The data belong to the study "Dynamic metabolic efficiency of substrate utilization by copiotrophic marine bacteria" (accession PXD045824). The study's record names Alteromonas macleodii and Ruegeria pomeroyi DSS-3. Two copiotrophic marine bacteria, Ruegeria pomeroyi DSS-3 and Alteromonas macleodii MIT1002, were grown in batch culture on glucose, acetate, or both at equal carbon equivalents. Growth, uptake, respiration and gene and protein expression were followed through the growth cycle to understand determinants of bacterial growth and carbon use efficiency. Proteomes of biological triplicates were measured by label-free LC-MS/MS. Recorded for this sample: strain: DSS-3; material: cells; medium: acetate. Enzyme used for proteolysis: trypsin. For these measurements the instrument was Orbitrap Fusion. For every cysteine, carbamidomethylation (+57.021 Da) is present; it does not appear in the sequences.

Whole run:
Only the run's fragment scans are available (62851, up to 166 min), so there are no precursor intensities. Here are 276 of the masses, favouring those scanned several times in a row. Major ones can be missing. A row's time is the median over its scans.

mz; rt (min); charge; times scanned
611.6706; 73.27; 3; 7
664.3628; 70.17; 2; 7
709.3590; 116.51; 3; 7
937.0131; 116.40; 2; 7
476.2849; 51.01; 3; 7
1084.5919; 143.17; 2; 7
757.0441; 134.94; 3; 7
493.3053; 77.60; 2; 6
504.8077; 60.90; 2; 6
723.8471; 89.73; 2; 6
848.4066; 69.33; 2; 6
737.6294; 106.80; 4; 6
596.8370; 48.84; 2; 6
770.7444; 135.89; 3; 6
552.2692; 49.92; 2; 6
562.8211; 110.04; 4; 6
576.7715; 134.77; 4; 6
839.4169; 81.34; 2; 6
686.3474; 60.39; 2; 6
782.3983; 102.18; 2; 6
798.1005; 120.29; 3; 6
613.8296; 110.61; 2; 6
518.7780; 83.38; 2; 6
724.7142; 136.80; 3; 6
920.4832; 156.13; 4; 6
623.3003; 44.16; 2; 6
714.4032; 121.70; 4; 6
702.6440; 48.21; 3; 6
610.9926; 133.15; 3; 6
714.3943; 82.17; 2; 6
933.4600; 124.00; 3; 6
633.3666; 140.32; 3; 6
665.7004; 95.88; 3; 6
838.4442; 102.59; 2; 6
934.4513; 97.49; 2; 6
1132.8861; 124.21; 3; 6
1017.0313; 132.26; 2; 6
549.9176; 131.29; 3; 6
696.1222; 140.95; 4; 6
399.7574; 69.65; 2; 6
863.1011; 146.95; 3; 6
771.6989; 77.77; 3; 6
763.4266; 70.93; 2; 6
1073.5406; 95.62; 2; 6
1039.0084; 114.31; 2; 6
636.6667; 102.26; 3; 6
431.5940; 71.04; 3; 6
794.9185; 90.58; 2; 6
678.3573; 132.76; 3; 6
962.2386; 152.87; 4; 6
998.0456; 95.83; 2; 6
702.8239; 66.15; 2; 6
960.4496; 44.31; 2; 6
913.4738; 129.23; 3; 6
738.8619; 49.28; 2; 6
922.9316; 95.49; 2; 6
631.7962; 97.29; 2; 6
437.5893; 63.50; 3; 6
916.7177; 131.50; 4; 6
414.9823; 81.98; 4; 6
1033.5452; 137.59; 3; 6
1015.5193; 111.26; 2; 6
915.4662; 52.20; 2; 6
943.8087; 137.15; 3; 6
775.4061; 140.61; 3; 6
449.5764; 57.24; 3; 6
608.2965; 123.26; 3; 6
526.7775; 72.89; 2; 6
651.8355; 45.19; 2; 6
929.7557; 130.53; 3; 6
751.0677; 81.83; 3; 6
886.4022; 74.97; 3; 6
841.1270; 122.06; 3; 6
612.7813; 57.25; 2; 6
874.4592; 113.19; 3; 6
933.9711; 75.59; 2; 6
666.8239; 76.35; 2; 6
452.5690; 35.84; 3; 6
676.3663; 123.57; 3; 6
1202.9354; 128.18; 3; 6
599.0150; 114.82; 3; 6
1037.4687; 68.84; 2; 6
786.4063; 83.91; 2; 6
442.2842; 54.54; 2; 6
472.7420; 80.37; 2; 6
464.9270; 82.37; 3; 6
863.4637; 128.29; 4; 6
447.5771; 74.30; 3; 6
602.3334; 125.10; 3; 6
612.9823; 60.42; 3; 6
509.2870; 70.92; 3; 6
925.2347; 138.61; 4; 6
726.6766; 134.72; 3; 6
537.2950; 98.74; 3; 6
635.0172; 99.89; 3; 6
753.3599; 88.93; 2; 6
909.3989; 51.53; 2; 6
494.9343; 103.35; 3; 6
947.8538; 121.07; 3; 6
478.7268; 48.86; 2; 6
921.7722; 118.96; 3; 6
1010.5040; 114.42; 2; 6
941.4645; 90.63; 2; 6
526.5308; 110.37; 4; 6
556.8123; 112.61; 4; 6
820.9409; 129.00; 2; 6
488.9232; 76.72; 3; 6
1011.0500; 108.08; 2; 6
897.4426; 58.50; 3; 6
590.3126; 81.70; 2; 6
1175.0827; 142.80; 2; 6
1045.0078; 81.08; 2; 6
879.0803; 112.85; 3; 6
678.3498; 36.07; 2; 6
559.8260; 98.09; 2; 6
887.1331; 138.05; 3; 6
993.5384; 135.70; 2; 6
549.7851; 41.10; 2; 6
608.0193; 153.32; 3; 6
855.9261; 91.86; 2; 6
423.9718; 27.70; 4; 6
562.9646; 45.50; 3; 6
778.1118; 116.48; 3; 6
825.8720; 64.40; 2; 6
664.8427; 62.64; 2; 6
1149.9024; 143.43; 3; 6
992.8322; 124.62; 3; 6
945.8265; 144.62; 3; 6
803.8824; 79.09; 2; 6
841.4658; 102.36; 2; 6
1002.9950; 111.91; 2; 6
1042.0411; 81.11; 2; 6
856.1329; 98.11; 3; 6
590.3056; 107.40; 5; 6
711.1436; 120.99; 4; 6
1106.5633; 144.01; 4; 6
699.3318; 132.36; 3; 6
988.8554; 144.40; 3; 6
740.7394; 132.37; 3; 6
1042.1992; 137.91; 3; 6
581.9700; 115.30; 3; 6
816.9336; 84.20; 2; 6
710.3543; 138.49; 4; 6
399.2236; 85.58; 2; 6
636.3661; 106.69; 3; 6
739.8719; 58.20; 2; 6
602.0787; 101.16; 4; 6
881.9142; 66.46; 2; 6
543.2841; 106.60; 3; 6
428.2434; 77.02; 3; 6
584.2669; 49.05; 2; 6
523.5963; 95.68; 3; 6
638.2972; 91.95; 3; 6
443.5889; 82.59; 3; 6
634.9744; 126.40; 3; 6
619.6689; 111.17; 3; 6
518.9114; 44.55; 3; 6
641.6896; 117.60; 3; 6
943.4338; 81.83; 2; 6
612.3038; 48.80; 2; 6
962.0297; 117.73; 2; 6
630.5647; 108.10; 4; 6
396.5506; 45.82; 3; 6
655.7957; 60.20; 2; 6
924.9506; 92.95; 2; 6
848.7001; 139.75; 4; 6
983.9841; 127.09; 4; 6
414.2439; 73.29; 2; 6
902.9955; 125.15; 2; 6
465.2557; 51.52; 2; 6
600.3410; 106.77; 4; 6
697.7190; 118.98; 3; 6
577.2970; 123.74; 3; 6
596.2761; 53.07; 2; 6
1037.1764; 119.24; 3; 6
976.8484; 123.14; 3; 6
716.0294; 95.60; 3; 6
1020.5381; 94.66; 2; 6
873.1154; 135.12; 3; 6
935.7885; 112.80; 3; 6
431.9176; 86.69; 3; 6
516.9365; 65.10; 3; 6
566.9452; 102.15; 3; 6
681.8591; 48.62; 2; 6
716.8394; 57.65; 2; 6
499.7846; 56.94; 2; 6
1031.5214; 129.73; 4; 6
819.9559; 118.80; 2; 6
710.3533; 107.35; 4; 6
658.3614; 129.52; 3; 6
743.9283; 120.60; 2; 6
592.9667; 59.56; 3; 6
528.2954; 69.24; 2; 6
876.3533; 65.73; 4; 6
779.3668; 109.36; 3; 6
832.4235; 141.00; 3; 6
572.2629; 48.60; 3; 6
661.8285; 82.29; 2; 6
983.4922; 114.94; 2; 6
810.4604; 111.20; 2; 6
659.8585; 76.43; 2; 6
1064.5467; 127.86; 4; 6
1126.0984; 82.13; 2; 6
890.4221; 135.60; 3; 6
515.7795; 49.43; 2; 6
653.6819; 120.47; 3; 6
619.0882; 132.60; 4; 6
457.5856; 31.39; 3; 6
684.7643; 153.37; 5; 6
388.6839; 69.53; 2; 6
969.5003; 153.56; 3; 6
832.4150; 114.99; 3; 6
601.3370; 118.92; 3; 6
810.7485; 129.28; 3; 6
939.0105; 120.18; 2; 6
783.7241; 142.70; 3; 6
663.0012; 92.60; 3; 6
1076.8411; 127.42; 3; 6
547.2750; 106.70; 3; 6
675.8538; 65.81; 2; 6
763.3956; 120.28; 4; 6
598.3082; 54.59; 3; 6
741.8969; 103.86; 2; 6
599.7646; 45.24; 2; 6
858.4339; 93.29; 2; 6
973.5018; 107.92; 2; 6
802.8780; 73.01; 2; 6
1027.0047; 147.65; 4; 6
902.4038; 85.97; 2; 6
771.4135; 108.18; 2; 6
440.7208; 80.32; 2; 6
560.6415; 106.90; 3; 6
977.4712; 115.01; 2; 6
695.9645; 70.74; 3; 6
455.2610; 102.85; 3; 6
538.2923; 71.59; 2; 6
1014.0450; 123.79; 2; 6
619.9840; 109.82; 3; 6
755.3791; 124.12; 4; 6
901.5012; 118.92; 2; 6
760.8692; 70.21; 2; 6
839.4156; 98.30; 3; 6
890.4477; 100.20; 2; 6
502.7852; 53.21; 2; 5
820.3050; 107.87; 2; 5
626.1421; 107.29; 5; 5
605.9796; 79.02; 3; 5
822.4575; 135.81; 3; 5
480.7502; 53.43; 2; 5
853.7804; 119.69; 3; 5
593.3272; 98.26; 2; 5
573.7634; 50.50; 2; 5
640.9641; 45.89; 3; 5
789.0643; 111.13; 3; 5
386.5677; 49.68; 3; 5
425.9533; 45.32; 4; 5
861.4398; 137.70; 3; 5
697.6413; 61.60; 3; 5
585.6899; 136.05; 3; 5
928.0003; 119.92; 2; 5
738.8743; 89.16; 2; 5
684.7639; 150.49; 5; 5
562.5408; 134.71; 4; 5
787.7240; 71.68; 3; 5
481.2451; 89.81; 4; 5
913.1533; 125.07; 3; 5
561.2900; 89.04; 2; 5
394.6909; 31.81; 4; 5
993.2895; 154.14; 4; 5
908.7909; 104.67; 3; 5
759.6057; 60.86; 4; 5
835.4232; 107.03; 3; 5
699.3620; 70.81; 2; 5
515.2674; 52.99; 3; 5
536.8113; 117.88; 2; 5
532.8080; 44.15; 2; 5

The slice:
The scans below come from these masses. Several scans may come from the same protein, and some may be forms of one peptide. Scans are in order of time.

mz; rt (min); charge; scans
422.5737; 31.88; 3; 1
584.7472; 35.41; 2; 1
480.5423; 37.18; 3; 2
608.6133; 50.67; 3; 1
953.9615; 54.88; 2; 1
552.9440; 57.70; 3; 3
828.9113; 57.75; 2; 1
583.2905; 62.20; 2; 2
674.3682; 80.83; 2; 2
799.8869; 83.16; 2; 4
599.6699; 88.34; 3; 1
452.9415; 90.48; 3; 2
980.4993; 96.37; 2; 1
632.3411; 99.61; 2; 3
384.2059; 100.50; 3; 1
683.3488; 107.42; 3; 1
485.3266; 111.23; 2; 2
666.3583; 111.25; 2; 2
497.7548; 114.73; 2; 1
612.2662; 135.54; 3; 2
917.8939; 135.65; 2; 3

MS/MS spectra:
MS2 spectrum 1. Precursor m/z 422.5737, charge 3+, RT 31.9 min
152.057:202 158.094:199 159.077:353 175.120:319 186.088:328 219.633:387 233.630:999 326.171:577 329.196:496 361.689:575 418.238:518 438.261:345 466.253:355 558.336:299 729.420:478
Interpreted peaks: y7 at 729.420, b3 +RTA at 329.196, b4 +H at 466.253, b4++ at 233.630, b6++ +AN at 326.171, b7++ +A at 361.689, a4 at 438.261, internal AN-CO at 158.094, internal AN at 186.088
Peptide call: RTAHANALQGVK (very strong)

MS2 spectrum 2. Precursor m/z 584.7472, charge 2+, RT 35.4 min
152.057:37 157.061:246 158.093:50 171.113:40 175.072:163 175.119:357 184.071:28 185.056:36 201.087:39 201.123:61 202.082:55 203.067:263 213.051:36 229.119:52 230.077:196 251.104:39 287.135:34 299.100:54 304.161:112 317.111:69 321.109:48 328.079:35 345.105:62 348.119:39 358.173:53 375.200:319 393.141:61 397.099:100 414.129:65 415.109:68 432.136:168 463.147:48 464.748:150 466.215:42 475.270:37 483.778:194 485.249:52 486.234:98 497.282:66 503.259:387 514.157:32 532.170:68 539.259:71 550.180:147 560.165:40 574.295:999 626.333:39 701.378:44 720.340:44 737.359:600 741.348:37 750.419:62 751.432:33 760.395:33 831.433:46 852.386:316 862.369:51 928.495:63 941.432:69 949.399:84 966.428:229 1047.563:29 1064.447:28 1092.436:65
Interpreted peaks: y1 +R at 175.119, y2 +E at 304.161, y3 +A at 375.200, y4 +Q at 503.259, y5 +A at 574.295, y6 +Y at 737.359, y7 +D at 852.386, y8 +N at 966.428, b2 +SD at 203.067, b3 +N at 317.111, b4 +D at 432.136, y1-NH3 at 158.093, y2-NH3 at 287.135, y3-NH3 at 358.173, y4-H2O at 485.249, y4-NH3 at 486.234, y8-NH3 at 949.399, b2-H2O at 185.056, b3-H2O at 299.100, b4-H2O at 414.129, b4-NH3 at 415.109, a2 at 175.072, internal AE at 201.087, internal DN-CO at 202.082, internal DN at 230.077, internal DND at 345.105, internal NDY at 393.141
Peptide call: SDNDYAQAER (very strong)

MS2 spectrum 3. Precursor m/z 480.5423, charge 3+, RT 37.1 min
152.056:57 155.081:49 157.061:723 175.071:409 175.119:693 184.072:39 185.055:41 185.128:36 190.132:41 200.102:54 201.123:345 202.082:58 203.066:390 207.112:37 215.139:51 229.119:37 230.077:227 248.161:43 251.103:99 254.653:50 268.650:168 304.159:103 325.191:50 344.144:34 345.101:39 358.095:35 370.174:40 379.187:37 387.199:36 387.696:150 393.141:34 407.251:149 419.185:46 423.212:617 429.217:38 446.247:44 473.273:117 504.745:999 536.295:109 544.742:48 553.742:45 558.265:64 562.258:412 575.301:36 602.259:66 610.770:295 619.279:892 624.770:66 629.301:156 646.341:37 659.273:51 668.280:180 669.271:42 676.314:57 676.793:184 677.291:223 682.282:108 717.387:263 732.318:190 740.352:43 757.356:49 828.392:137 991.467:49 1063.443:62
Interpreted peaks: y1 +R at 175.119, y3 +RD at 446.247, y6++ +QAE at 387.696, y7++ +A at 423.212, y8++ +Y at 504.745, y9++ +D at 562.258, y10++ +N at 619.279, y11++ +D at 676.793, b2 +SD at 203.066, y3-NH3 at 429.217, y4-NH3 at 558.265, y5-NH3 at 629.301, y6-NH3 at 757.356, y6-NH3++ at 379.187, y7-NH3 at 828.392, y9-NH3++ at 553.742, y10-NH3++ at 610.770, y11-NH3++ at 668.280, b2-H2O at 185.055, a2 at 175.071, internal AQ at 200.102, internal DN-CO at 202.082, internal DN at 230.077, internal DND at 345.101, internal NDY at 393.141, y11++ M+1 at 677.291
Peptide call: SDNDYAQAERDR (very strong)

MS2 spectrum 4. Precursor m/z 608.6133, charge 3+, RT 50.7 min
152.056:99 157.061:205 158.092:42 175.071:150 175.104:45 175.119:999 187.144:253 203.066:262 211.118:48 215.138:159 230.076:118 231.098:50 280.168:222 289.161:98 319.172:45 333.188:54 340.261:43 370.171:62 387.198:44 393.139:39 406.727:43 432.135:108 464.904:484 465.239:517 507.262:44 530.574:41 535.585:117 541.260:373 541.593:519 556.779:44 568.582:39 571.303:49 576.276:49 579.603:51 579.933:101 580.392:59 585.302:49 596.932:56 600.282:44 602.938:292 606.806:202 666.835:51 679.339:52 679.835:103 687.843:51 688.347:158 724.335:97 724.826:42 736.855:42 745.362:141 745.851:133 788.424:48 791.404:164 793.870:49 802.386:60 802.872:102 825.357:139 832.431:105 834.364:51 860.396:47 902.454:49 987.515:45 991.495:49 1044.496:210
Compared with scan 2, this peptide measures about 655.34 Da heavier. Recurring here: scan 2's b2, b4 and y1.
Interpreted peaks: y1 +R at 175.119, y4++ +RID at 280.168, y13+++ at 541.260, y14+++ +D at 579.603, b2 +SD at 203.066, b4 +ND at 432.135, b14++ at 825.357, y1-NH3 at 158.092, y6-H2O++ at 406.727, y8-NH3++ at 507.262, y10-NH3++ at 606.806, y11-H2O++ at 687.843, y12-H2O++ at 745.362, y12-NH3++ at 745.851, y13-H2O++ at 802.386, y13-NH3++ at 802.872, y14-NH3++ at 860.396, a2 at 175.071, parent-NH3+++ at 602.938, internal NDY at 393.139, y13+++ M+1 at 541.593, y14+++ M+1 at 579.933
Peptide call: SDNDYAQAERDRIDR (strong)
Probable co-eluting peptide: TEAGAVIAADGSR, 2+, precursor 609.31. Ions: b2 at 231.098, y3 at 319.172, y6 at 576.276, y8 at 788.424, y11 at 987.515

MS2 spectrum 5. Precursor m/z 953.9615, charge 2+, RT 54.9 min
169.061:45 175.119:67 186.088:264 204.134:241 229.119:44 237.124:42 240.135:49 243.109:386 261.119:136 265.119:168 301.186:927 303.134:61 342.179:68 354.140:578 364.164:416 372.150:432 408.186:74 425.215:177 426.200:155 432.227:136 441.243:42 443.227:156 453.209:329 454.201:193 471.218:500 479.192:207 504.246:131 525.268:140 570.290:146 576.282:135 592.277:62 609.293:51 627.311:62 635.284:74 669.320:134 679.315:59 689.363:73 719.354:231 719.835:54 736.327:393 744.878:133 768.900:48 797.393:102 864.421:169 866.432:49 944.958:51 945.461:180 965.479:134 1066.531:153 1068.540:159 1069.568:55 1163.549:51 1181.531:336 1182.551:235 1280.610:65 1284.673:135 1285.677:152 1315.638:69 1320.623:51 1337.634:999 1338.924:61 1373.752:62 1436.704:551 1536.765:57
Interpreted peaks: y2 +GK at 204.134, y3 +C at 364.164, y4 +D at 479.192, y5 +I at 592.277, y6 +S at 679.315, y7 +G at 736.327, y8 +K at 864.421, y9 +T at 965.479, y10 +T at 1066.531, y11 +D at 1181.531, y12 +V at 1280.610, y13 +G at 1337.634, y13++ at 669.320, y14 +V at 1436.704, b4 at 372.150, b5 +V at 471.218, b6 +V at 570.290, b7 +G at 627.311, b14 at 1315.638, y11-H2O at 1163.549, y13-NH3 at 1320.623, b2-H2O at 169.061, b4-H2O at 354.140, b5-H2O at 453.209, b7-H2O at 609.293, a5 at 443.227, parent-H2O++ at 944.958, parent-NH3++ at 945.461, internal GQ at 186.088, internal ID at 229.119, internal GGQ at 243.109, internal GGQV at 342.179
Peptide call: EGGQVVGVDTTKGSIDCGK (very strong)

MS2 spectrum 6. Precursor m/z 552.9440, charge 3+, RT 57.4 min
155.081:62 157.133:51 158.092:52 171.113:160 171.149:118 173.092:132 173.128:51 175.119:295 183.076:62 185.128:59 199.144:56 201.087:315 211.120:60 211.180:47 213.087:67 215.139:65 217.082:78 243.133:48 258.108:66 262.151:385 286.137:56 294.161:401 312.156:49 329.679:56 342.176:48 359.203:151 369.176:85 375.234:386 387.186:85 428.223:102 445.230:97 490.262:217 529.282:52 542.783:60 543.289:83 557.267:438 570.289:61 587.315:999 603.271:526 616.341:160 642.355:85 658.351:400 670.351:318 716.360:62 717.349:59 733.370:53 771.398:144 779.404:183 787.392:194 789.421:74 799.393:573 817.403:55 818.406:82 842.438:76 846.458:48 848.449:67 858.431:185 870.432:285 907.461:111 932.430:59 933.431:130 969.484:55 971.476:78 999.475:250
Interpreted peaks: y1 +R at 175.119, y3 +TV at 375.234, y4 +D at 490.262, y5 +P at 587.315, y5++ at 294.161, y6 +A at 658.351, y6++ at 329.679, y7 +E at 787.392, y8 +A at 858.431, b4 at 428.223, b5 +E at 557.267, b6 +L at 670.351, b7 +E at 799.393, b8 +A at 870.432, b9 +E at 999.475, y1-NH3 at 158.092, y5-NH3 at 570.289, b2-NH3 at 211.120, a6 at 642.355, a7 at 771.398, a8 at 842.438, a9 at 971.476, internal AE-CO at 173.092, internal AE-H2O at 183.076, internal AE at 201.087, internal PD at 213.087, internal EL-CO at 215.139, internal DT at 217.082, internal EL at 243.133, internal AEAP at 369.176
Peptide call: ARAEELEAEAPDTVR (very strong)

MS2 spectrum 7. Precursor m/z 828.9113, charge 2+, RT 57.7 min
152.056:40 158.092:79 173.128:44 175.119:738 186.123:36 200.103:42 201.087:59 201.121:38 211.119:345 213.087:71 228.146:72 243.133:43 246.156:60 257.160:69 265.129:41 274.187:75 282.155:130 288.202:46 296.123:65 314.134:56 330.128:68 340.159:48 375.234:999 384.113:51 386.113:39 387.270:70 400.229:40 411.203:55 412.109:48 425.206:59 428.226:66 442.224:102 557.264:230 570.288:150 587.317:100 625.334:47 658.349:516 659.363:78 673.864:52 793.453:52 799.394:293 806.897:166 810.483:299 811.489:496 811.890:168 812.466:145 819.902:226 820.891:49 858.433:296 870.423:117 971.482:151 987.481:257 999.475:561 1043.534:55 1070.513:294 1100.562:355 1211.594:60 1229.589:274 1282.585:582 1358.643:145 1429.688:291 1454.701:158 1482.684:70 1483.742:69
The same neutral mass as scan 6, in a different charge state and at about the same time. Shared peaks include that scan's b7, b8, b9, y1, y3, y5, y6 and y8.
Interpreted peaks: y1 +R at 175.119, y2 +V at 274.187, y3 +T at 375.234, y5 +PD at 587.317, y6 +A at 658.349, y8 +AE at 858.433, y9 +E at 987.481, y10 +L at 1100.562, y11 +E at 1229.589, y12 +E at 1358.643, y13 +A at 1429.688, b2 +AR at 228.146, b4 +AE at 428.226, b5 +E at 557.264, b7 +LE at 799.394, b8 +A at 870.423, b9 +E at 999.475, b10 +A at 1070.513, b12 +PD at 1282.585, b14 +TV at 1482.684, y1-NH3 at 158.092, y2-NH3 at 257.160, y5-NH3 at 570.288, y11-H2O at 1211.594, b2-NH3 at 211.119, b3-NH3 at 282.155, b4-NH3 at 411.203, a4 at 400.229, a9 at 971.482, parent-H2O++ at 819.902, internal TV-CO at 173.128, internal AE at 201.087, internal TV at 201.121, internal PD at 213.087, internal EL at 243.133, internal PDT-H2O at 296.123, internal PDT at 314.134, internal AEE at 330.128
Peptide call: ARAEELEAEAPDTVR (very strong)

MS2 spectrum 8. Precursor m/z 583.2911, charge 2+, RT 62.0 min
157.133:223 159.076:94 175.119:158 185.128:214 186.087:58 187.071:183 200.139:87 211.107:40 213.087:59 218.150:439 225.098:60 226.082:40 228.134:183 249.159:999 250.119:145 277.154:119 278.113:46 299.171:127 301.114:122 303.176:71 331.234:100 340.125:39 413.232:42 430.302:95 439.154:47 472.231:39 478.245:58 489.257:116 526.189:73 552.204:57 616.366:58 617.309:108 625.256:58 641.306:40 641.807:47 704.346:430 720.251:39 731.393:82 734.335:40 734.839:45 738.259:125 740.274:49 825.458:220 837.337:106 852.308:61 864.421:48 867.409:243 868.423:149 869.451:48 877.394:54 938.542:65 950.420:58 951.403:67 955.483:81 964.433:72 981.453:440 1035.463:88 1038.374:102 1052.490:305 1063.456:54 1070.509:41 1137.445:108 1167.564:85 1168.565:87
Interpreted peaks: y1 +R at 175.119, y2 +Q at 303.176, y3 +W at 489.257, y4 +Q at 617.309, y5 +S at 704.346, y6 +Y at 867.409, y7 +N at 981.453, y8 +A at 1052.490, b2 +IA at 185.128, b3 +N at 299.171, y3-NH3 at 472.231, y7-NH3 at 964.433, y8-NH3 at 1035.463, a2 at 157.133
Peptide call: IANYSQWQR (very strong)
Probable co-eluting peptide: YLGENPDSHDADVIAK, 3+, precursor 581.94. Ions: y2 at 218.150, b2 at 277.154, y3 at 331.234, y4 at 430.302, y6 at 616.366, y7 at 731.393, y9 at 955.483, y10 at 1070.509, y11 at 1167.564

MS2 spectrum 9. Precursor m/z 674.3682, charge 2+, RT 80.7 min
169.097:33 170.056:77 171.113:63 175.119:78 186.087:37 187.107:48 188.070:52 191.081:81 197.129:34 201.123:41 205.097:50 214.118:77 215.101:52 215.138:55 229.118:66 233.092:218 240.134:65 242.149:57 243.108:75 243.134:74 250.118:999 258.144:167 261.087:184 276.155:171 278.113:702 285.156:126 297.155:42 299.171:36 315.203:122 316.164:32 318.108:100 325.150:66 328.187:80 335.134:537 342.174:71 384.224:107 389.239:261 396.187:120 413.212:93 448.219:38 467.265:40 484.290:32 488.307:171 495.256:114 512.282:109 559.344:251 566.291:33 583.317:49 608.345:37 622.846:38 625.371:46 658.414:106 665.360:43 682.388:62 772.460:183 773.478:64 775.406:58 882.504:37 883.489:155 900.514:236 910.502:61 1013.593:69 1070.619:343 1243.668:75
Interpreted peaks: y2 +EK at 276.155, y3 +I at 389.239, y4 +V at 488.307, y5 +A at 559.344, y6 +V at 658.414, y7 +N at 772.460, y8 +Q at 900.514, y9 +I at 1013.593, y10 +G at 1070.619, b2 +NY at 278.113, b3 +G at 335.134, b4 +I at 448.219, y2-H2O at 258.144, y8-H2O at 882.504, y8-NH3 at 883.489, y11-H2O++ at 608.345, b2-NH3 at 261.087, b3-NH3 at 318.108, a2 at 250.118, parent-H2O++ at 665.360, internal GI at 171.113, internal NV at 214.118, internal IE-CO at 215.138, internal IQ at 242.149, internal QN at 243.108, internal IE at 243.134, internal NVA at 285.156, internal GIQ at 299.171, internal QNV at 342.174, internal NVAV at 384.224, internal GIQN at 413.212
Peptide call: NYGIQNVAVIEK (very strong)

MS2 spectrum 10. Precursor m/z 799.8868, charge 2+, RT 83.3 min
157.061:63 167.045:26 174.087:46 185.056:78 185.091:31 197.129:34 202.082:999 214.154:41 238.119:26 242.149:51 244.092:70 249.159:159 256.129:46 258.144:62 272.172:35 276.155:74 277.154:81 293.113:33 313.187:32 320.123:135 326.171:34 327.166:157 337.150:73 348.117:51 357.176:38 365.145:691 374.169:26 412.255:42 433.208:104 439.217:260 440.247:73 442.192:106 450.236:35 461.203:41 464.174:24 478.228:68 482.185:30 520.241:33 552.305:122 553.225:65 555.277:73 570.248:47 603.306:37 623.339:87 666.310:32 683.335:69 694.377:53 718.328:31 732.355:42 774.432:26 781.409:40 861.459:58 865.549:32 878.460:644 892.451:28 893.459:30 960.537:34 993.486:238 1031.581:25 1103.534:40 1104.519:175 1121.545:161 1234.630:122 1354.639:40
Interpreted peaks: y2 +EK at 276.155, y3 +Y at 439.217, y4 +I at 552.305, y5 +A at 623.339, y6 +A at 694.377, y7 +S at 781.409, y8 +P at 878.460, y9 +D at 993.486, y10 +Q at 1121.545, y11 +L at 1234.630, b2 +SN at 202.082, b3 +Y at 365.145, b4 +L at 478.228, y2-H2O at 258.144, y10-H2O at 1103.534, y10-NH3 at 1104.519, b2-NH3 at 185.056, b3-NH3 at 348.117, b4-NH3 at 461.203, a2 at 174.087, a3 at 337.150, a4 at 450.236, internal PS at 185.091, internal LQ-CO at 214.154, internal PSA-H2O at 238.119, internal LQ at 242.149, internal QD at 244.092, internal YL-CO at 249.159, internal PSA at 256.129, internal YL at 277.154, internal YE at 293.113, internal PSAA at 327.166, internal LQD at 357.176, internal PSAAI at 440.247, internal YLQD at 520.241
Peptide call: SNYLQDPSAAIYEK (very strong)

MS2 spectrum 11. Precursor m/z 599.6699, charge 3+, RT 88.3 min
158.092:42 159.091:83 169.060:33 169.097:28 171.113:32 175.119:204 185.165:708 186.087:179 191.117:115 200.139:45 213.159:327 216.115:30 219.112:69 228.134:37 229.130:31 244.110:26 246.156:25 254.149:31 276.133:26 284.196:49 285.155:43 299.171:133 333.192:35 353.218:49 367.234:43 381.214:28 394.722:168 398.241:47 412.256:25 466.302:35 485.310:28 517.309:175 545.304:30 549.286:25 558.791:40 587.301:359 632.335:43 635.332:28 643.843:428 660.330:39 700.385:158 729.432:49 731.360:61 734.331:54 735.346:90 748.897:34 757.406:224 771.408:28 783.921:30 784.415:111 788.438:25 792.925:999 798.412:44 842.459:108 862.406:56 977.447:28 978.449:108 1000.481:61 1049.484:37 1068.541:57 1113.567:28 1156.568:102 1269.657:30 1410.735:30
Interpreted peaks: y1 +R at 175.119, y2 +A at 246.156, y5 +SAL at 517.309, y6 +D at 632.335, y7 +R at 788.438, y7++ at 394.722, y10++ +VND at 558.791, y11++ +G at 587.301, y12++ +L at 643.843, y13++ +L at 700.385, y14++ +N at 757.406, y15++ +A at 792.925, y16++ +V at 842.459, b2 +LV at 213.159, b3 +A at 284.196, b4 +N at 398.241, y1-NH3 at 158.092, y2-NH3 at 229.130, y7-NH3 at 771.408, y9-NH3 at 1000.481, y11-NH3 at 1156.568, y12-NH3 at 1269.657, y12-NH3++ at 635.332, y14-NH3++ at 748.897, y15-H2O++ at 783.921, y15-NH3++ at 784.415, b4-NH3 at 381.214, a2 at 185.165, internal VA at 171.113, internal AN at 186.087, internal NL-CO at 200.139, internal NL at 228.134, internal VAN at 285.155, internal ANL at 299.171, internal ANLL at 412.256
Peptide call: LVANLLGVNDRDSALAR (very strong)

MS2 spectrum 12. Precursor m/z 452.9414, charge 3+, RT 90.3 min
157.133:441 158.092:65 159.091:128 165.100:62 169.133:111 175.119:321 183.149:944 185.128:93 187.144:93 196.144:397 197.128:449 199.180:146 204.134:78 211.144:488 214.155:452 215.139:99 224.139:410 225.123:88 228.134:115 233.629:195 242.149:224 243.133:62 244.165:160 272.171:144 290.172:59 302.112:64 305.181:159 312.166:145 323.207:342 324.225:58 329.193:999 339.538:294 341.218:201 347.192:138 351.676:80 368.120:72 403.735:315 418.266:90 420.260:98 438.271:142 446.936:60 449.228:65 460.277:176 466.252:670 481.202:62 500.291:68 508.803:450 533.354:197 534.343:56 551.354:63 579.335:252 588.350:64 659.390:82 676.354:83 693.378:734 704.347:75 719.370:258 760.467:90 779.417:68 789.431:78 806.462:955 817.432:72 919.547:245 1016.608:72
Interpreted peaks: y1 +R at 175.119, y2 +P at 272.171, y3 +G at 329.193, y3++ at 165.100, y4 +H at 466.252, y4++ at 233.629, y5 +L at 579.335, y5++ at 290.172, y6 +N at 693.378, y6++ at 347.192, y7 +I at 806.462, y7++ at 403.735, y8 +I at 919.547, y8++ at 460.277, y9 +P at 1016.608, y9++ at 508.803, y9+++ at 339.538, b2 +QL at 242.149, b3 +V at 341.218, b4 +P at 438.271, b5 +I at 551.354, y1-NH3 at 158.092, y3-NH3 at 312.166, y4-NH3 at 449.228, y6-NH3 at 676.354, y7-NH3 at 789.431, y9-NH3++ at 500.291, b2-H2O at 224.139, b2-NH3 at 225.123, b3-H2O at 323.207, b4-H2O at 420.260, b7-H2O at 760.467, a2 at 214.155, parent-H2O+++ at 446.936, internal VP-CO at 169.133, internal PI-CO at 183.149, internal VP at 197.128, internal PI at 211.144, internal IN at 228.134, internal PII at 324.225
Peptide call: QLVPIINLHGPR (very strong)

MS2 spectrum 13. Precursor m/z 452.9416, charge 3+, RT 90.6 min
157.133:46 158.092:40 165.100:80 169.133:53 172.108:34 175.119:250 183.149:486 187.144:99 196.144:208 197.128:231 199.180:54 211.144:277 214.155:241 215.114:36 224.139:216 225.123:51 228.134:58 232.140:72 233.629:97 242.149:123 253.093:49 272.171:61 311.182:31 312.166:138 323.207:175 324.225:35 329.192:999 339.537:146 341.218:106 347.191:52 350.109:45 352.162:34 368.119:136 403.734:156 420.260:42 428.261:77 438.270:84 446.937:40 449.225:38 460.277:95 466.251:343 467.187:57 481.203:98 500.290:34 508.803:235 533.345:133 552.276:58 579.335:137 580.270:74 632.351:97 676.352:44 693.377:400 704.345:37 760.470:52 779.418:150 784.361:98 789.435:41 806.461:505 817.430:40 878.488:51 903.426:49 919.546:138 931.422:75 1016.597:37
Same precursor as scan 12 and at about the same time. Recurring here: that scan's y6++, y7, y7++, y8, y8++, y9, y9++ and y9+++.
Interpreted peaks: y1 +R at 175.119, y2 +P at 272.171, y3 +G at 329.192, y3++ at 165.100, y4 +H at 466.251, y4++ at 233.629, y5 +L at 579.335, y6 +N at 693.377, y6++ at 347.191, y7 +I at 806.461, y7++ at 403.734, y8 +I at 919.546, y8++ at 460.277, y9 +P at 1016.597, y9++ at 508.803, y9+++ at 339.537, b2 +QL at 242.149, b3 +V at 341.218, b4 +P at 438.270, y1-NH3 at 158.092, y3-H2O at 311.182, y3-NH3 at 312.166, y4-NH3 at 449.225, y6-NH3 at 676.352, y7-NH3 at 789.435, y9-NH3++ at 500.290, b2-H2O at 224.139, b2-NH3 at 225.123, b3-H2O at 323.207, b4-H2O at 420.260, b5-H2O at 533.345, b7-H2O at 760.470, a2 at 214.155, parent-H2O+++ at 446.937, internal VP-CO at 169.133, internal PI-CO at 183.149, internal VP at 197.128, internal PI at 211.144, internal IN at 228.134, internal PII at 324.225
Peptide call: QLVPIINLHGPR (very strong)
Probable co-eluting peptide: IDDHVFGFVPGR, 3+, precursor 453.57. Ions: y2 at 232.140, y4 at 428.261, b4 at 481.203, b5 at 580.270, y6 at 632.351, y7 at 779.418, b7 at 784.361, y8 at 878.488

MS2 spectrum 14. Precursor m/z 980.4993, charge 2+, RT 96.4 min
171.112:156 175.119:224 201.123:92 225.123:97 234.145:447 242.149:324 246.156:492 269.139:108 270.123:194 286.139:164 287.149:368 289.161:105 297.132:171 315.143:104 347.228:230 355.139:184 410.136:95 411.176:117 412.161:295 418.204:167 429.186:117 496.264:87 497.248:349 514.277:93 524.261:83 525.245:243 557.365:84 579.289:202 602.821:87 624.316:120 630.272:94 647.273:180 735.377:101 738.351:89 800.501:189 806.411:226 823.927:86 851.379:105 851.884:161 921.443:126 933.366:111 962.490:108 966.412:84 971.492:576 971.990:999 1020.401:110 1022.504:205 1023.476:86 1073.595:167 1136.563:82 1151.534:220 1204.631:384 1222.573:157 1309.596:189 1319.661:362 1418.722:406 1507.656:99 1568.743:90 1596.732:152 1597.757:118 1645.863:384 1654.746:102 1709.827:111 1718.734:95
Interpreted peaks: y2 +SK at 234.145, y3 +I at 347.228, y5 +PI at 557.365, y7 +RS at 800.501, y10 +TGD at 1073.595, y11 +M at 1204.631, y11++ at 602.821, y12 +D at 1319.661, y13 +V at 1418.722, y16 +GGI at 1645.863, b2 +QW at 315.143, b4 +GG at 429.186, b2-H2O at 297.132, b3-NH3 at 355.139, b4-H2O at 411.176, b4-NH3 at 412.161, b5-H2O at 524.261, b5-NH3 at 525.245, b6-NH3 at 624.316, b7-H2O at 738.351, b15-NH3 at 1596.732, b16-NH3 at 1709.827, a2 at 287.149, parent-H2O++ at 971.492, parent-NH3++ at 971.990, internal GI at 171.112, internal IS at 201.123
Peptide call: QWGGIVDMTGDRSPIISK (very strong)

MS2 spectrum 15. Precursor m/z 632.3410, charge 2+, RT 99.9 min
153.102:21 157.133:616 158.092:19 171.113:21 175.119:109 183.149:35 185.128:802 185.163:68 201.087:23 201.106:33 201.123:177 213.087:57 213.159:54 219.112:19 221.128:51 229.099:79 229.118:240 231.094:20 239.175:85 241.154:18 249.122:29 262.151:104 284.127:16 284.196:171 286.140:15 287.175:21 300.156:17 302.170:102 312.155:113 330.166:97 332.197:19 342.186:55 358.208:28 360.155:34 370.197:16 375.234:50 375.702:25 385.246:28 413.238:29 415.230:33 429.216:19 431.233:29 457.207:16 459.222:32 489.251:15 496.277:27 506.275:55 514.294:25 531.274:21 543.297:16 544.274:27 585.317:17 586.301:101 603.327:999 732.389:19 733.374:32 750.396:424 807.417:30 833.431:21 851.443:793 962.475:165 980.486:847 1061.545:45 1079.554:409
Interpreted peaks: y1 +R at 175.119, y2 +S at 262.151, y3 +I at 375.234, y4 +M at 506.275, y5 +P at 603.327, y5++ at 302.170, y6 +F at 750.396, y6++ at 375.702, y7 +T at 851.443, y8 +E at 980.486, y9 +V at 1079.554, b2 +AL at 185.128, b3 +V at 284.196, b4 +E at 413.238, y1-NH3 at 158.092, y3-NH3 at 358.208, y4-NH3 at 489.251, y5-H2O at 585.317, y5-NH3 at 586.301, y6-H2O at 732.389, y6-NH3 at 733.374, y7-H2O at 833.431, y8-H2O at 962.475, y9-H2O at 1061.545, y9-H2O++ at 531.274, b5-H2O at 496.277, a2 at 157.133, a4 at 385.246, internal LV-CO at 185.163, internal PM-CO at 201.106, internal IS at 201.123, internal LV at 213.159, internal TF-CO at 221.128, internal PM at 229.099, internal VE at 229.118, internal TF at 249.122, internal VET-H2O at 312.155, internal VET at 330.166, internal PMI at 342.186, internal PMIS at 429.216
Peptide call: ALVETFPMISR (very strong)

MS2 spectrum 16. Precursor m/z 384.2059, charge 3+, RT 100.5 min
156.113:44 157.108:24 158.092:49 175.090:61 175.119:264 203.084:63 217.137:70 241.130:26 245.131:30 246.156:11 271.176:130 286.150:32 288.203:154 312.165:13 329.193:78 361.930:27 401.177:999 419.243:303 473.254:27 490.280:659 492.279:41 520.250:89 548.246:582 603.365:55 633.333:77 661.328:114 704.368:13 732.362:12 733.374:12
Interpreted peaks: y1 +R at 175.119, y2 +L at 288.203, y3 +M at 419.243, y4 +A at 490.280, y5 +L at 603.365, b2 +RE at 286.150, b3 +D at 401.177, b4 +F at 548.246, b5 +L at 661.328, b6 +A at 732.362, y1-H2O at 157.108, y1-NH3 at 158.092, y2-NH3 at 271.176, y4-NH3 at 473.254, a4 at 520.250, a5 at 633.333, a6 at 704.368, internal AM-CO at 175.090, internal AM at 203.084, internal ML-CO at 217.137, internal ML at 245.131
Peptide call: REDFLAMLR (very strong)

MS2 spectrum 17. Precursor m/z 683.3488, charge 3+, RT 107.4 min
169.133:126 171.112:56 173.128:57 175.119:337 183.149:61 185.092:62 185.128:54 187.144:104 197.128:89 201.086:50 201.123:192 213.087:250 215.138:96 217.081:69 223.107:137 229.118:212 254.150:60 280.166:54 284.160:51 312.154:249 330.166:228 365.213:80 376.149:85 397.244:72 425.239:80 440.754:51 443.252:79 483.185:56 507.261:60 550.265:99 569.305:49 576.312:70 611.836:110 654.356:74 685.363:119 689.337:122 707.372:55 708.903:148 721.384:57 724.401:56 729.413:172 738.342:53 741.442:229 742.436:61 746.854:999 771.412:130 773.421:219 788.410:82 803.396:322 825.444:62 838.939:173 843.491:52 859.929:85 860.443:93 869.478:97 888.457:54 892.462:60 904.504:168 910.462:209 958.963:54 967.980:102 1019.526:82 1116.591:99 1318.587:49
Interpreted peaks: y1 +R at 175.119, y4 +PYD at 550.265, y12++ at 746.854, y13++ +L at 803.396, y15++ +TL at 910.462, y16++ +D at 967.980, b2 +ID at 229.118, b3 +T at 330.166, b4 +L at 443.252, y12-NH3++ at 738.342, y16-H2O++ at 958.963, b3-H2O at 312.154, b4-H2O at 425.239, a2 at 201.123, internal TL-CO at 187.144, internal TL-H2O at 197.128, internal TL at 215.138, internal DT at 217.081, internal PYD at 376.149
Peptide call: IDTLLPGRVELCMPYDR (strong)

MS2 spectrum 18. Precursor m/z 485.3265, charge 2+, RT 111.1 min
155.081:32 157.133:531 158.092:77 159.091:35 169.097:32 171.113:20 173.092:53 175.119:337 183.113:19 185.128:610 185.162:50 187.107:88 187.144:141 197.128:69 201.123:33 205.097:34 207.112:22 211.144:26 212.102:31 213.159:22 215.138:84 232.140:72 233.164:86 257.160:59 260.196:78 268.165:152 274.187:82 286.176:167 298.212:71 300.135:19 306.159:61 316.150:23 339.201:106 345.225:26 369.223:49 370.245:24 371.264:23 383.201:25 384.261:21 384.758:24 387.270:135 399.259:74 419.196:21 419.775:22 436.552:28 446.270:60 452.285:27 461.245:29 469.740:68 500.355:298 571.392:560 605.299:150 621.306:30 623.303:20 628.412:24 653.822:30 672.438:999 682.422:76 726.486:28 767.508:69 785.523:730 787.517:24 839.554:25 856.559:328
Interpreted peaks: y1 +R at 175.119, y2 +V at 274.187, y3 +L at 387.270, y4 +L at 500.355, y5 +A at 571.392, y6 +T at 672.438, y7 +L at 785.523, y8 +A at 856.559, b2 +LA at 185.128, b3 +L at 298.212, b4 +T at 399.259, y1-NH3 at 158.092, y2-NH3 at 257.160, y3-NH3 at 370.245, y7-H2O at 767.508, y7-H2O++ at 384.261, y8-H2O++ at 419.775, b5-H2O at 452.285, a2 at 157.133, a4 at 371.264, internal TA-H2O at 155.081, internal TA at 173.092, internal LV-CO at 185.162, internal LT-CO at 187.144, internal LT-H2O at 197.128, internal LV at 213.159, internal LT at 215.138, internal ALT-H2O at 268.165, internal ALT at 286.176
Peptide call: LALTALLVR (very strong)

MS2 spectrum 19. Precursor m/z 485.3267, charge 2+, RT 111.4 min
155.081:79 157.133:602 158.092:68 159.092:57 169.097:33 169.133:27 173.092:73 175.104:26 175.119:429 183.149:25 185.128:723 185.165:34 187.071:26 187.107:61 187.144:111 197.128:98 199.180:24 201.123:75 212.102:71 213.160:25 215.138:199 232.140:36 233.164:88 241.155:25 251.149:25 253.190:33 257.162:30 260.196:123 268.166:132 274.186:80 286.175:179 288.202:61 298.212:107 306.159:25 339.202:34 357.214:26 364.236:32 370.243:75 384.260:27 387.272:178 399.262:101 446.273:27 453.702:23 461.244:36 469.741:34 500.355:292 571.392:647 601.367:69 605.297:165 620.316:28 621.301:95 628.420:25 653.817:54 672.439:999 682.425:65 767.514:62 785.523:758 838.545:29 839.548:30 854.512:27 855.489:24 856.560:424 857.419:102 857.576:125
Same precursor as scan 18 and at about the same time. Shared peaks include scan 18's y1, y2, y3, y4, y5, y6, y7 and y8.
Interpreted peaks: y1 +R at 175.119, y2 +V at 274.186, y3 +L at 387.272, y4 +L at 500.355, y5 +A at 571.392, y6 +T at 672.439, y7 +L at 785.523, y8 +A at 856.560, b2 +LA at 185.128, b3 +L at 298.212, b4 +T at 399.262, y1-NH3 at 158.092, y2-NH3 at 257.162, y3-NH3 at 370.243, y7-H2O at 767.514, y7-H2O++ at 384.260, y8-H2O at 838.545, a2 at 157.133, internal TA-H2O at 155.081, internal TA at 173.092, internal LV-CO at 185.165, internal LT-CO at 187.144, internal LT-H2O at 197.128, internal LV at 213.160, internal LT at 215.138, internal ALT-H2O at 268.166, internal ALT at 286.175, internal ALTA at 357.214, y8-H2O M+1 at 839.548
Peptide call: LALTALLVR (very strong)

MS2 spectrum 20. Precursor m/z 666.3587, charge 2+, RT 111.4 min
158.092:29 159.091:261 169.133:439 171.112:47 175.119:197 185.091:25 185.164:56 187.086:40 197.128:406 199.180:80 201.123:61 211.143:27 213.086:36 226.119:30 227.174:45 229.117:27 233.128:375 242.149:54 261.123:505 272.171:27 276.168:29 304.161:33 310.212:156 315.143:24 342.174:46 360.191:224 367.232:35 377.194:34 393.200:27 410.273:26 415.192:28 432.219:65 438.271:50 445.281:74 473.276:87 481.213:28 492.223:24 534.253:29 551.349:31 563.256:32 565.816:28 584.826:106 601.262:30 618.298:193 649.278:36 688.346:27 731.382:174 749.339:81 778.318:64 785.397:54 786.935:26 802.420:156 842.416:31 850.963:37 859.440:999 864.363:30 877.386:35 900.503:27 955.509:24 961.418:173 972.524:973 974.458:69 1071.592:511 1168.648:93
Interpreted peaks: y1 +R at 175.119, y2 +E at 304.161, y3 +Q at 432.219, y4 +W at 618.298, y5 +L at 731.382, y6 +A at 802.420, y7 +G at 859.440, y8 +L at 972.524, y9 +V at 1071.592, y10 +P at 1168.648, y10++ at 584.826, b2 +YP at 261.123, b3 +V at 360.191, b4 +L at 473.276, b8 at 900.503, y1-NH3 at 158.092, y3-NH3 at 415.192, y6-NH3 at 785.397, y6-NH3++ at 393.200, y7-NH3 at 842.416, a2 at 233.128, a4 at 445.281, internal PV-CO at 169.133, internal LG at 171.112, internal PV at 197.128, internal LGA at 242.149, internal PVL at 310.212, internal WQ at 315.143, internal PVLG at 367.232, internal PVLGA at 438.271, immonium W at 159.091
Peptide call: YPVLGALWQER (very strong)

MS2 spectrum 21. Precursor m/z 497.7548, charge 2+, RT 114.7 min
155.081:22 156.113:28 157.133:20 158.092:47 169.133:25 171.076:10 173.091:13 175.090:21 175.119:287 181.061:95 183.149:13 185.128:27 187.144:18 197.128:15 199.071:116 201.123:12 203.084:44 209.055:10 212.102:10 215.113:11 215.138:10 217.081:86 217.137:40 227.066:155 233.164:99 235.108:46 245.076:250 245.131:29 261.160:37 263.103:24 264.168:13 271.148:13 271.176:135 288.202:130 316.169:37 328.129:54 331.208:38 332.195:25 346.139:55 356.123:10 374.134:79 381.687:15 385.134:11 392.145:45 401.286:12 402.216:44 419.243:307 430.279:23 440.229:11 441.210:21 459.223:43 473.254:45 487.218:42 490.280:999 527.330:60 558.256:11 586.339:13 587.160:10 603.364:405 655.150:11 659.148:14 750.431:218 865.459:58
Against scan 16, the neutral mass is about 156.10 Da lighter. The peaks in common include scan 16's y1, y2, y3, y4 and y5. Moved by the same mass: scan 16's b3 to 245.076 (b2 here), b4 to 392.145 (b3 here).
Interpreted peaks: y1 +R at 175.119, y2 +L at 288.202, y3 +M at 419.243, y4 +A at 490.280, y5 +L at 603.364, y6 +F at 750.431, y7 +D at 865.459, b2 +ED at 245.076, b3 +F at 392.145, y1-NH3 at 158.092, y2-NH3 at 271.176, y3-NH3 at 402.216, y4-NH3 at 473.254, y5-NH3 at 586.339, b2-H2O at 227.066, b3-H2O at 374.134, b4-H2O at 487.218, b5-H2O at 558.256, a2 at 217.081, internal LA-CO at 157.133, internal AM-CO at 175.090, internal LA at 185.128, internal AM at 203.084, internal ML-CO at 217.137, internal FL-CO at 233.164, internal DF-CO at 235.108, internal ML at 245.131, internal FL at 261.160, internal DF at 263.103, internal LAM at 316.169, internal FLA at 332.195
Peptide call: EDFLAMLR (very strong)

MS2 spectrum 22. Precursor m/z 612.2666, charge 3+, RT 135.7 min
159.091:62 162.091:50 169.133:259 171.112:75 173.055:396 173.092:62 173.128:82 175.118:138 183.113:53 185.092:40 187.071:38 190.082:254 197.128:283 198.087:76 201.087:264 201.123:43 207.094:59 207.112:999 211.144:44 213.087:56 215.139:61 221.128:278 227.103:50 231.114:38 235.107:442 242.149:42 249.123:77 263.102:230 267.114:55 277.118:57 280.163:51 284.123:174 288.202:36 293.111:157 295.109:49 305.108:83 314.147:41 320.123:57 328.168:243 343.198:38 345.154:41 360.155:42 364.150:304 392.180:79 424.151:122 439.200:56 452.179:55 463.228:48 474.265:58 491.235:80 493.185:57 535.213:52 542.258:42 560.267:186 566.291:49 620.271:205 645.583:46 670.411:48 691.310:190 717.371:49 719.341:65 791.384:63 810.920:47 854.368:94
Interpreted peaks: y2 +GN at 190.082, y3 +D at 305.108, y4 +F at 452.179, b2 +SF at 235.107, b3 +E at 364.150, b5 +PV at 560.267, b6 +M at 691.310, b7 +Y at 854.368, y2-NH3 at 173.055, y5-H2O at 535.213, b5-H2O at 542.258, a2 at 207.112, internal PV-CO at 169.133, internal VA at 171.112, internal AE-CO at 173.092, internal PV at 197.128, internal AE at 201.087, internal TF-CO at 221.128, internal EP at 227.103, internal VM at 231.114, internal TF at 249.123, internal FD at 263.102, internal MY-CO at 267.114, internal FE at 277.118, internal YE at 293.111, internal MY at 295.109, internal FDG at 320.123, internal PVM at 328.168, internal YEV at 392.180, internal MYE at 424.151, internal PVMY at 491.235, internal PVMYE at 620.271, internal PVMYEV at 719.341
Peptide call: SFEPVMYEVAETFDGN (very strong)

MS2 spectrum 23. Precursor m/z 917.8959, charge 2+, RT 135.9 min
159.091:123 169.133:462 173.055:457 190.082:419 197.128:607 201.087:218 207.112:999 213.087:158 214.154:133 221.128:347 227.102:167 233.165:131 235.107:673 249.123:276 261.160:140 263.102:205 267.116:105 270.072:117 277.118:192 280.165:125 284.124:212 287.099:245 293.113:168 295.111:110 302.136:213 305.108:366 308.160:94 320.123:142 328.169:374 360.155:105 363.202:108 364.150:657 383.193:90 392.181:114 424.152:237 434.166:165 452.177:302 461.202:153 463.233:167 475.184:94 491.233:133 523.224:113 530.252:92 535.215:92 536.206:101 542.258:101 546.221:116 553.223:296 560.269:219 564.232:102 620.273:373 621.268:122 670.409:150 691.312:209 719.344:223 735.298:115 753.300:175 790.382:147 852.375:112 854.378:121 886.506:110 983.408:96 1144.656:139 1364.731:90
Same neutral mass as scan 22, in a different charge state and at about the same time. The peaks in common include scan 22's b2, b3, b5, b6, b7, y2, y3 and y4.
Interpreted peaks: y2 +GN at 190.082, y3 +D at 305.108, y4 +F at 452.177, y5 +T at 553.223, y7 +AE at 753.300, y8 +V at 852.375, b2 +SF at 235.107, b3 +E at 364.150, b4 +P at 461.202, b5 +V at 560.269, b6 +M at 691.312, b7 +Y at 854.378, b8 +E at 983.408, y2-NH3 at 173.055, y3-H2O at 287.099, y4-H2O at 434.166, y5-H2O at 535.215, y7-H2O at 735.298, b5-H2O at 542.258, a2 at 207.112, internal PV-CO at 169.133, internal PV at 197.128, internal AE at 201.087, internal TF-CO at 221.128, internal EP at 227.102, internal TF at 249.123, internal FD at 263.102, internal MY-CO at 267.116, internal FE at 277.118, internal AET-H2O at 284.124, internal YE at 293.113, internal MY at 295.111, internal AET at 302.136, internal FDG at 320.123, internal PVM at 328.169, internal YEV at 392.181, internal MYE at 424.152, internal PVMY at 491.233, internal VMYE at 523.224, internal PVMYE at 620.273, internal PVMYEV at 719.344
Peptide call: SFEPVMYEVAETFDGN (very strong)

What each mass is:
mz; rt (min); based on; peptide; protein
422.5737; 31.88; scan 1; RTAHANALQGVK; Sarcosine oxidase subunit beta (Q5LQY4)
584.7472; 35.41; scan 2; SDNDYAQAER; Co-chaperone DjlA N-terminal domain-containing protein (Q5LTV3)
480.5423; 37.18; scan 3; SDNDYAQAERDR; Co-chaperone DjlA N-terminal domain-containing protein (Q5LTV3)
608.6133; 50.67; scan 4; SDNDYAQAERDRIDR; Co-chaperone DjlA N-terminal domain-containing protein (Q5LTV3)
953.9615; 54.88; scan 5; EGGQVVGVDTTKGSIDCGK; Sarcosine oxidase subunit beta (Q5LQY4)
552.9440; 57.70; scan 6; ARAEELEAEAPDTVR; Co-chaperone DjlA N-terminal domain-containing protein (Q5LTV3)
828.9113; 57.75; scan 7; ARAEELEAEAPDTVR; Co-chaperone DjlA N-terminal domain-containing protein (Q5LTV3)
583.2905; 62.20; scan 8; IANYSQWQR; Antibiotic biosynthesis monooxygenase domain protein (Q5LW80)
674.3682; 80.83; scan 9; NYGIQNVAVIEK; Sarcosine oxidase subunit beta (Q5LQY4)
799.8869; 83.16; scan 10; SNYLQDPSAAIYEK; Sarcosine oxidase subunit beta (Q5LQY4)
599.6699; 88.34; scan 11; LVANLLGVNDRDSALAR; Co-chaperone DjlA N-terminal domain-containing protein (Q5LTV3)
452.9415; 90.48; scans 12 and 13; QLVPIINLHGPR; Sarcosine oxidase subunit beta (Q5LQY4)
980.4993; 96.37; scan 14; QWGGIVDMTGDRSPIISK; Sarcosine oxidase subunit beta (Q5LQY4)
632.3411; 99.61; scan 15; ALVETFPMISR; Sarcosine oxidase subunit beta (Q5LQY4)
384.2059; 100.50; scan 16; REDFLAMLR; Antibiotic biosynthesis monooxygenase domain protein (Q5LW80)
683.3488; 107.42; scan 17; IDTLLPGRVELCMPYDR; Medium/long-chain acyl-CoA thioesterase YigI (Q5LMG0)
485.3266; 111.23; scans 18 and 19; LALTALLVR; Co-chaperone DjlA N-terminal domain-containing protein (Q5LTV3)
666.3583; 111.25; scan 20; YPVLGALWQER; Sarcosine oxidase subunit beta (Q5LQY4)
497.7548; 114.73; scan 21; EDFLAMLR; Antibiotic biosynthesis monooxygenase domain protein (Q5LW80)
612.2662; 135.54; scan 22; SFEPVMYEVAETFDGN; Antibiotic biosynthesis monooxygenase domain protein (Q5LW80)
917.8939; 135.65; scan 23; SFEPVMYEVAETFDGN; Antibiotic biosynthesis monooxygenase domain protein (Q5LW80)

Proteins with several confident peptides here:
- Scans 1, 5, 9, 10, 12, 13, 14, 15 and 20: 8 peptides of Sarcosine oxidase subunit beta (SPO2348, Q5LQY4). These scans cover residues 54-65, 82-95, 133-144, 155-177, 213-231, 318-328 and 334-351 of its 414 residues.
- Scans 2, 3, 4, 6, 7, 11, 18 and 19: 6 peptides of Co-chaperone DjlA N-terminal domain-containing protein (SPO1309, Q5LTV3). These scans cover residues 24-32, 36-50, 68-82 and 123-139 of its 145 residues.
- Scans 8, 16, 21, 22 and 23: 4 peptides of Antibiotic biosynthesis monooxygenase domain protein (SPO0462, Q5LW80). These scans cover residues 59-76 and 93-108 of its 108 residues.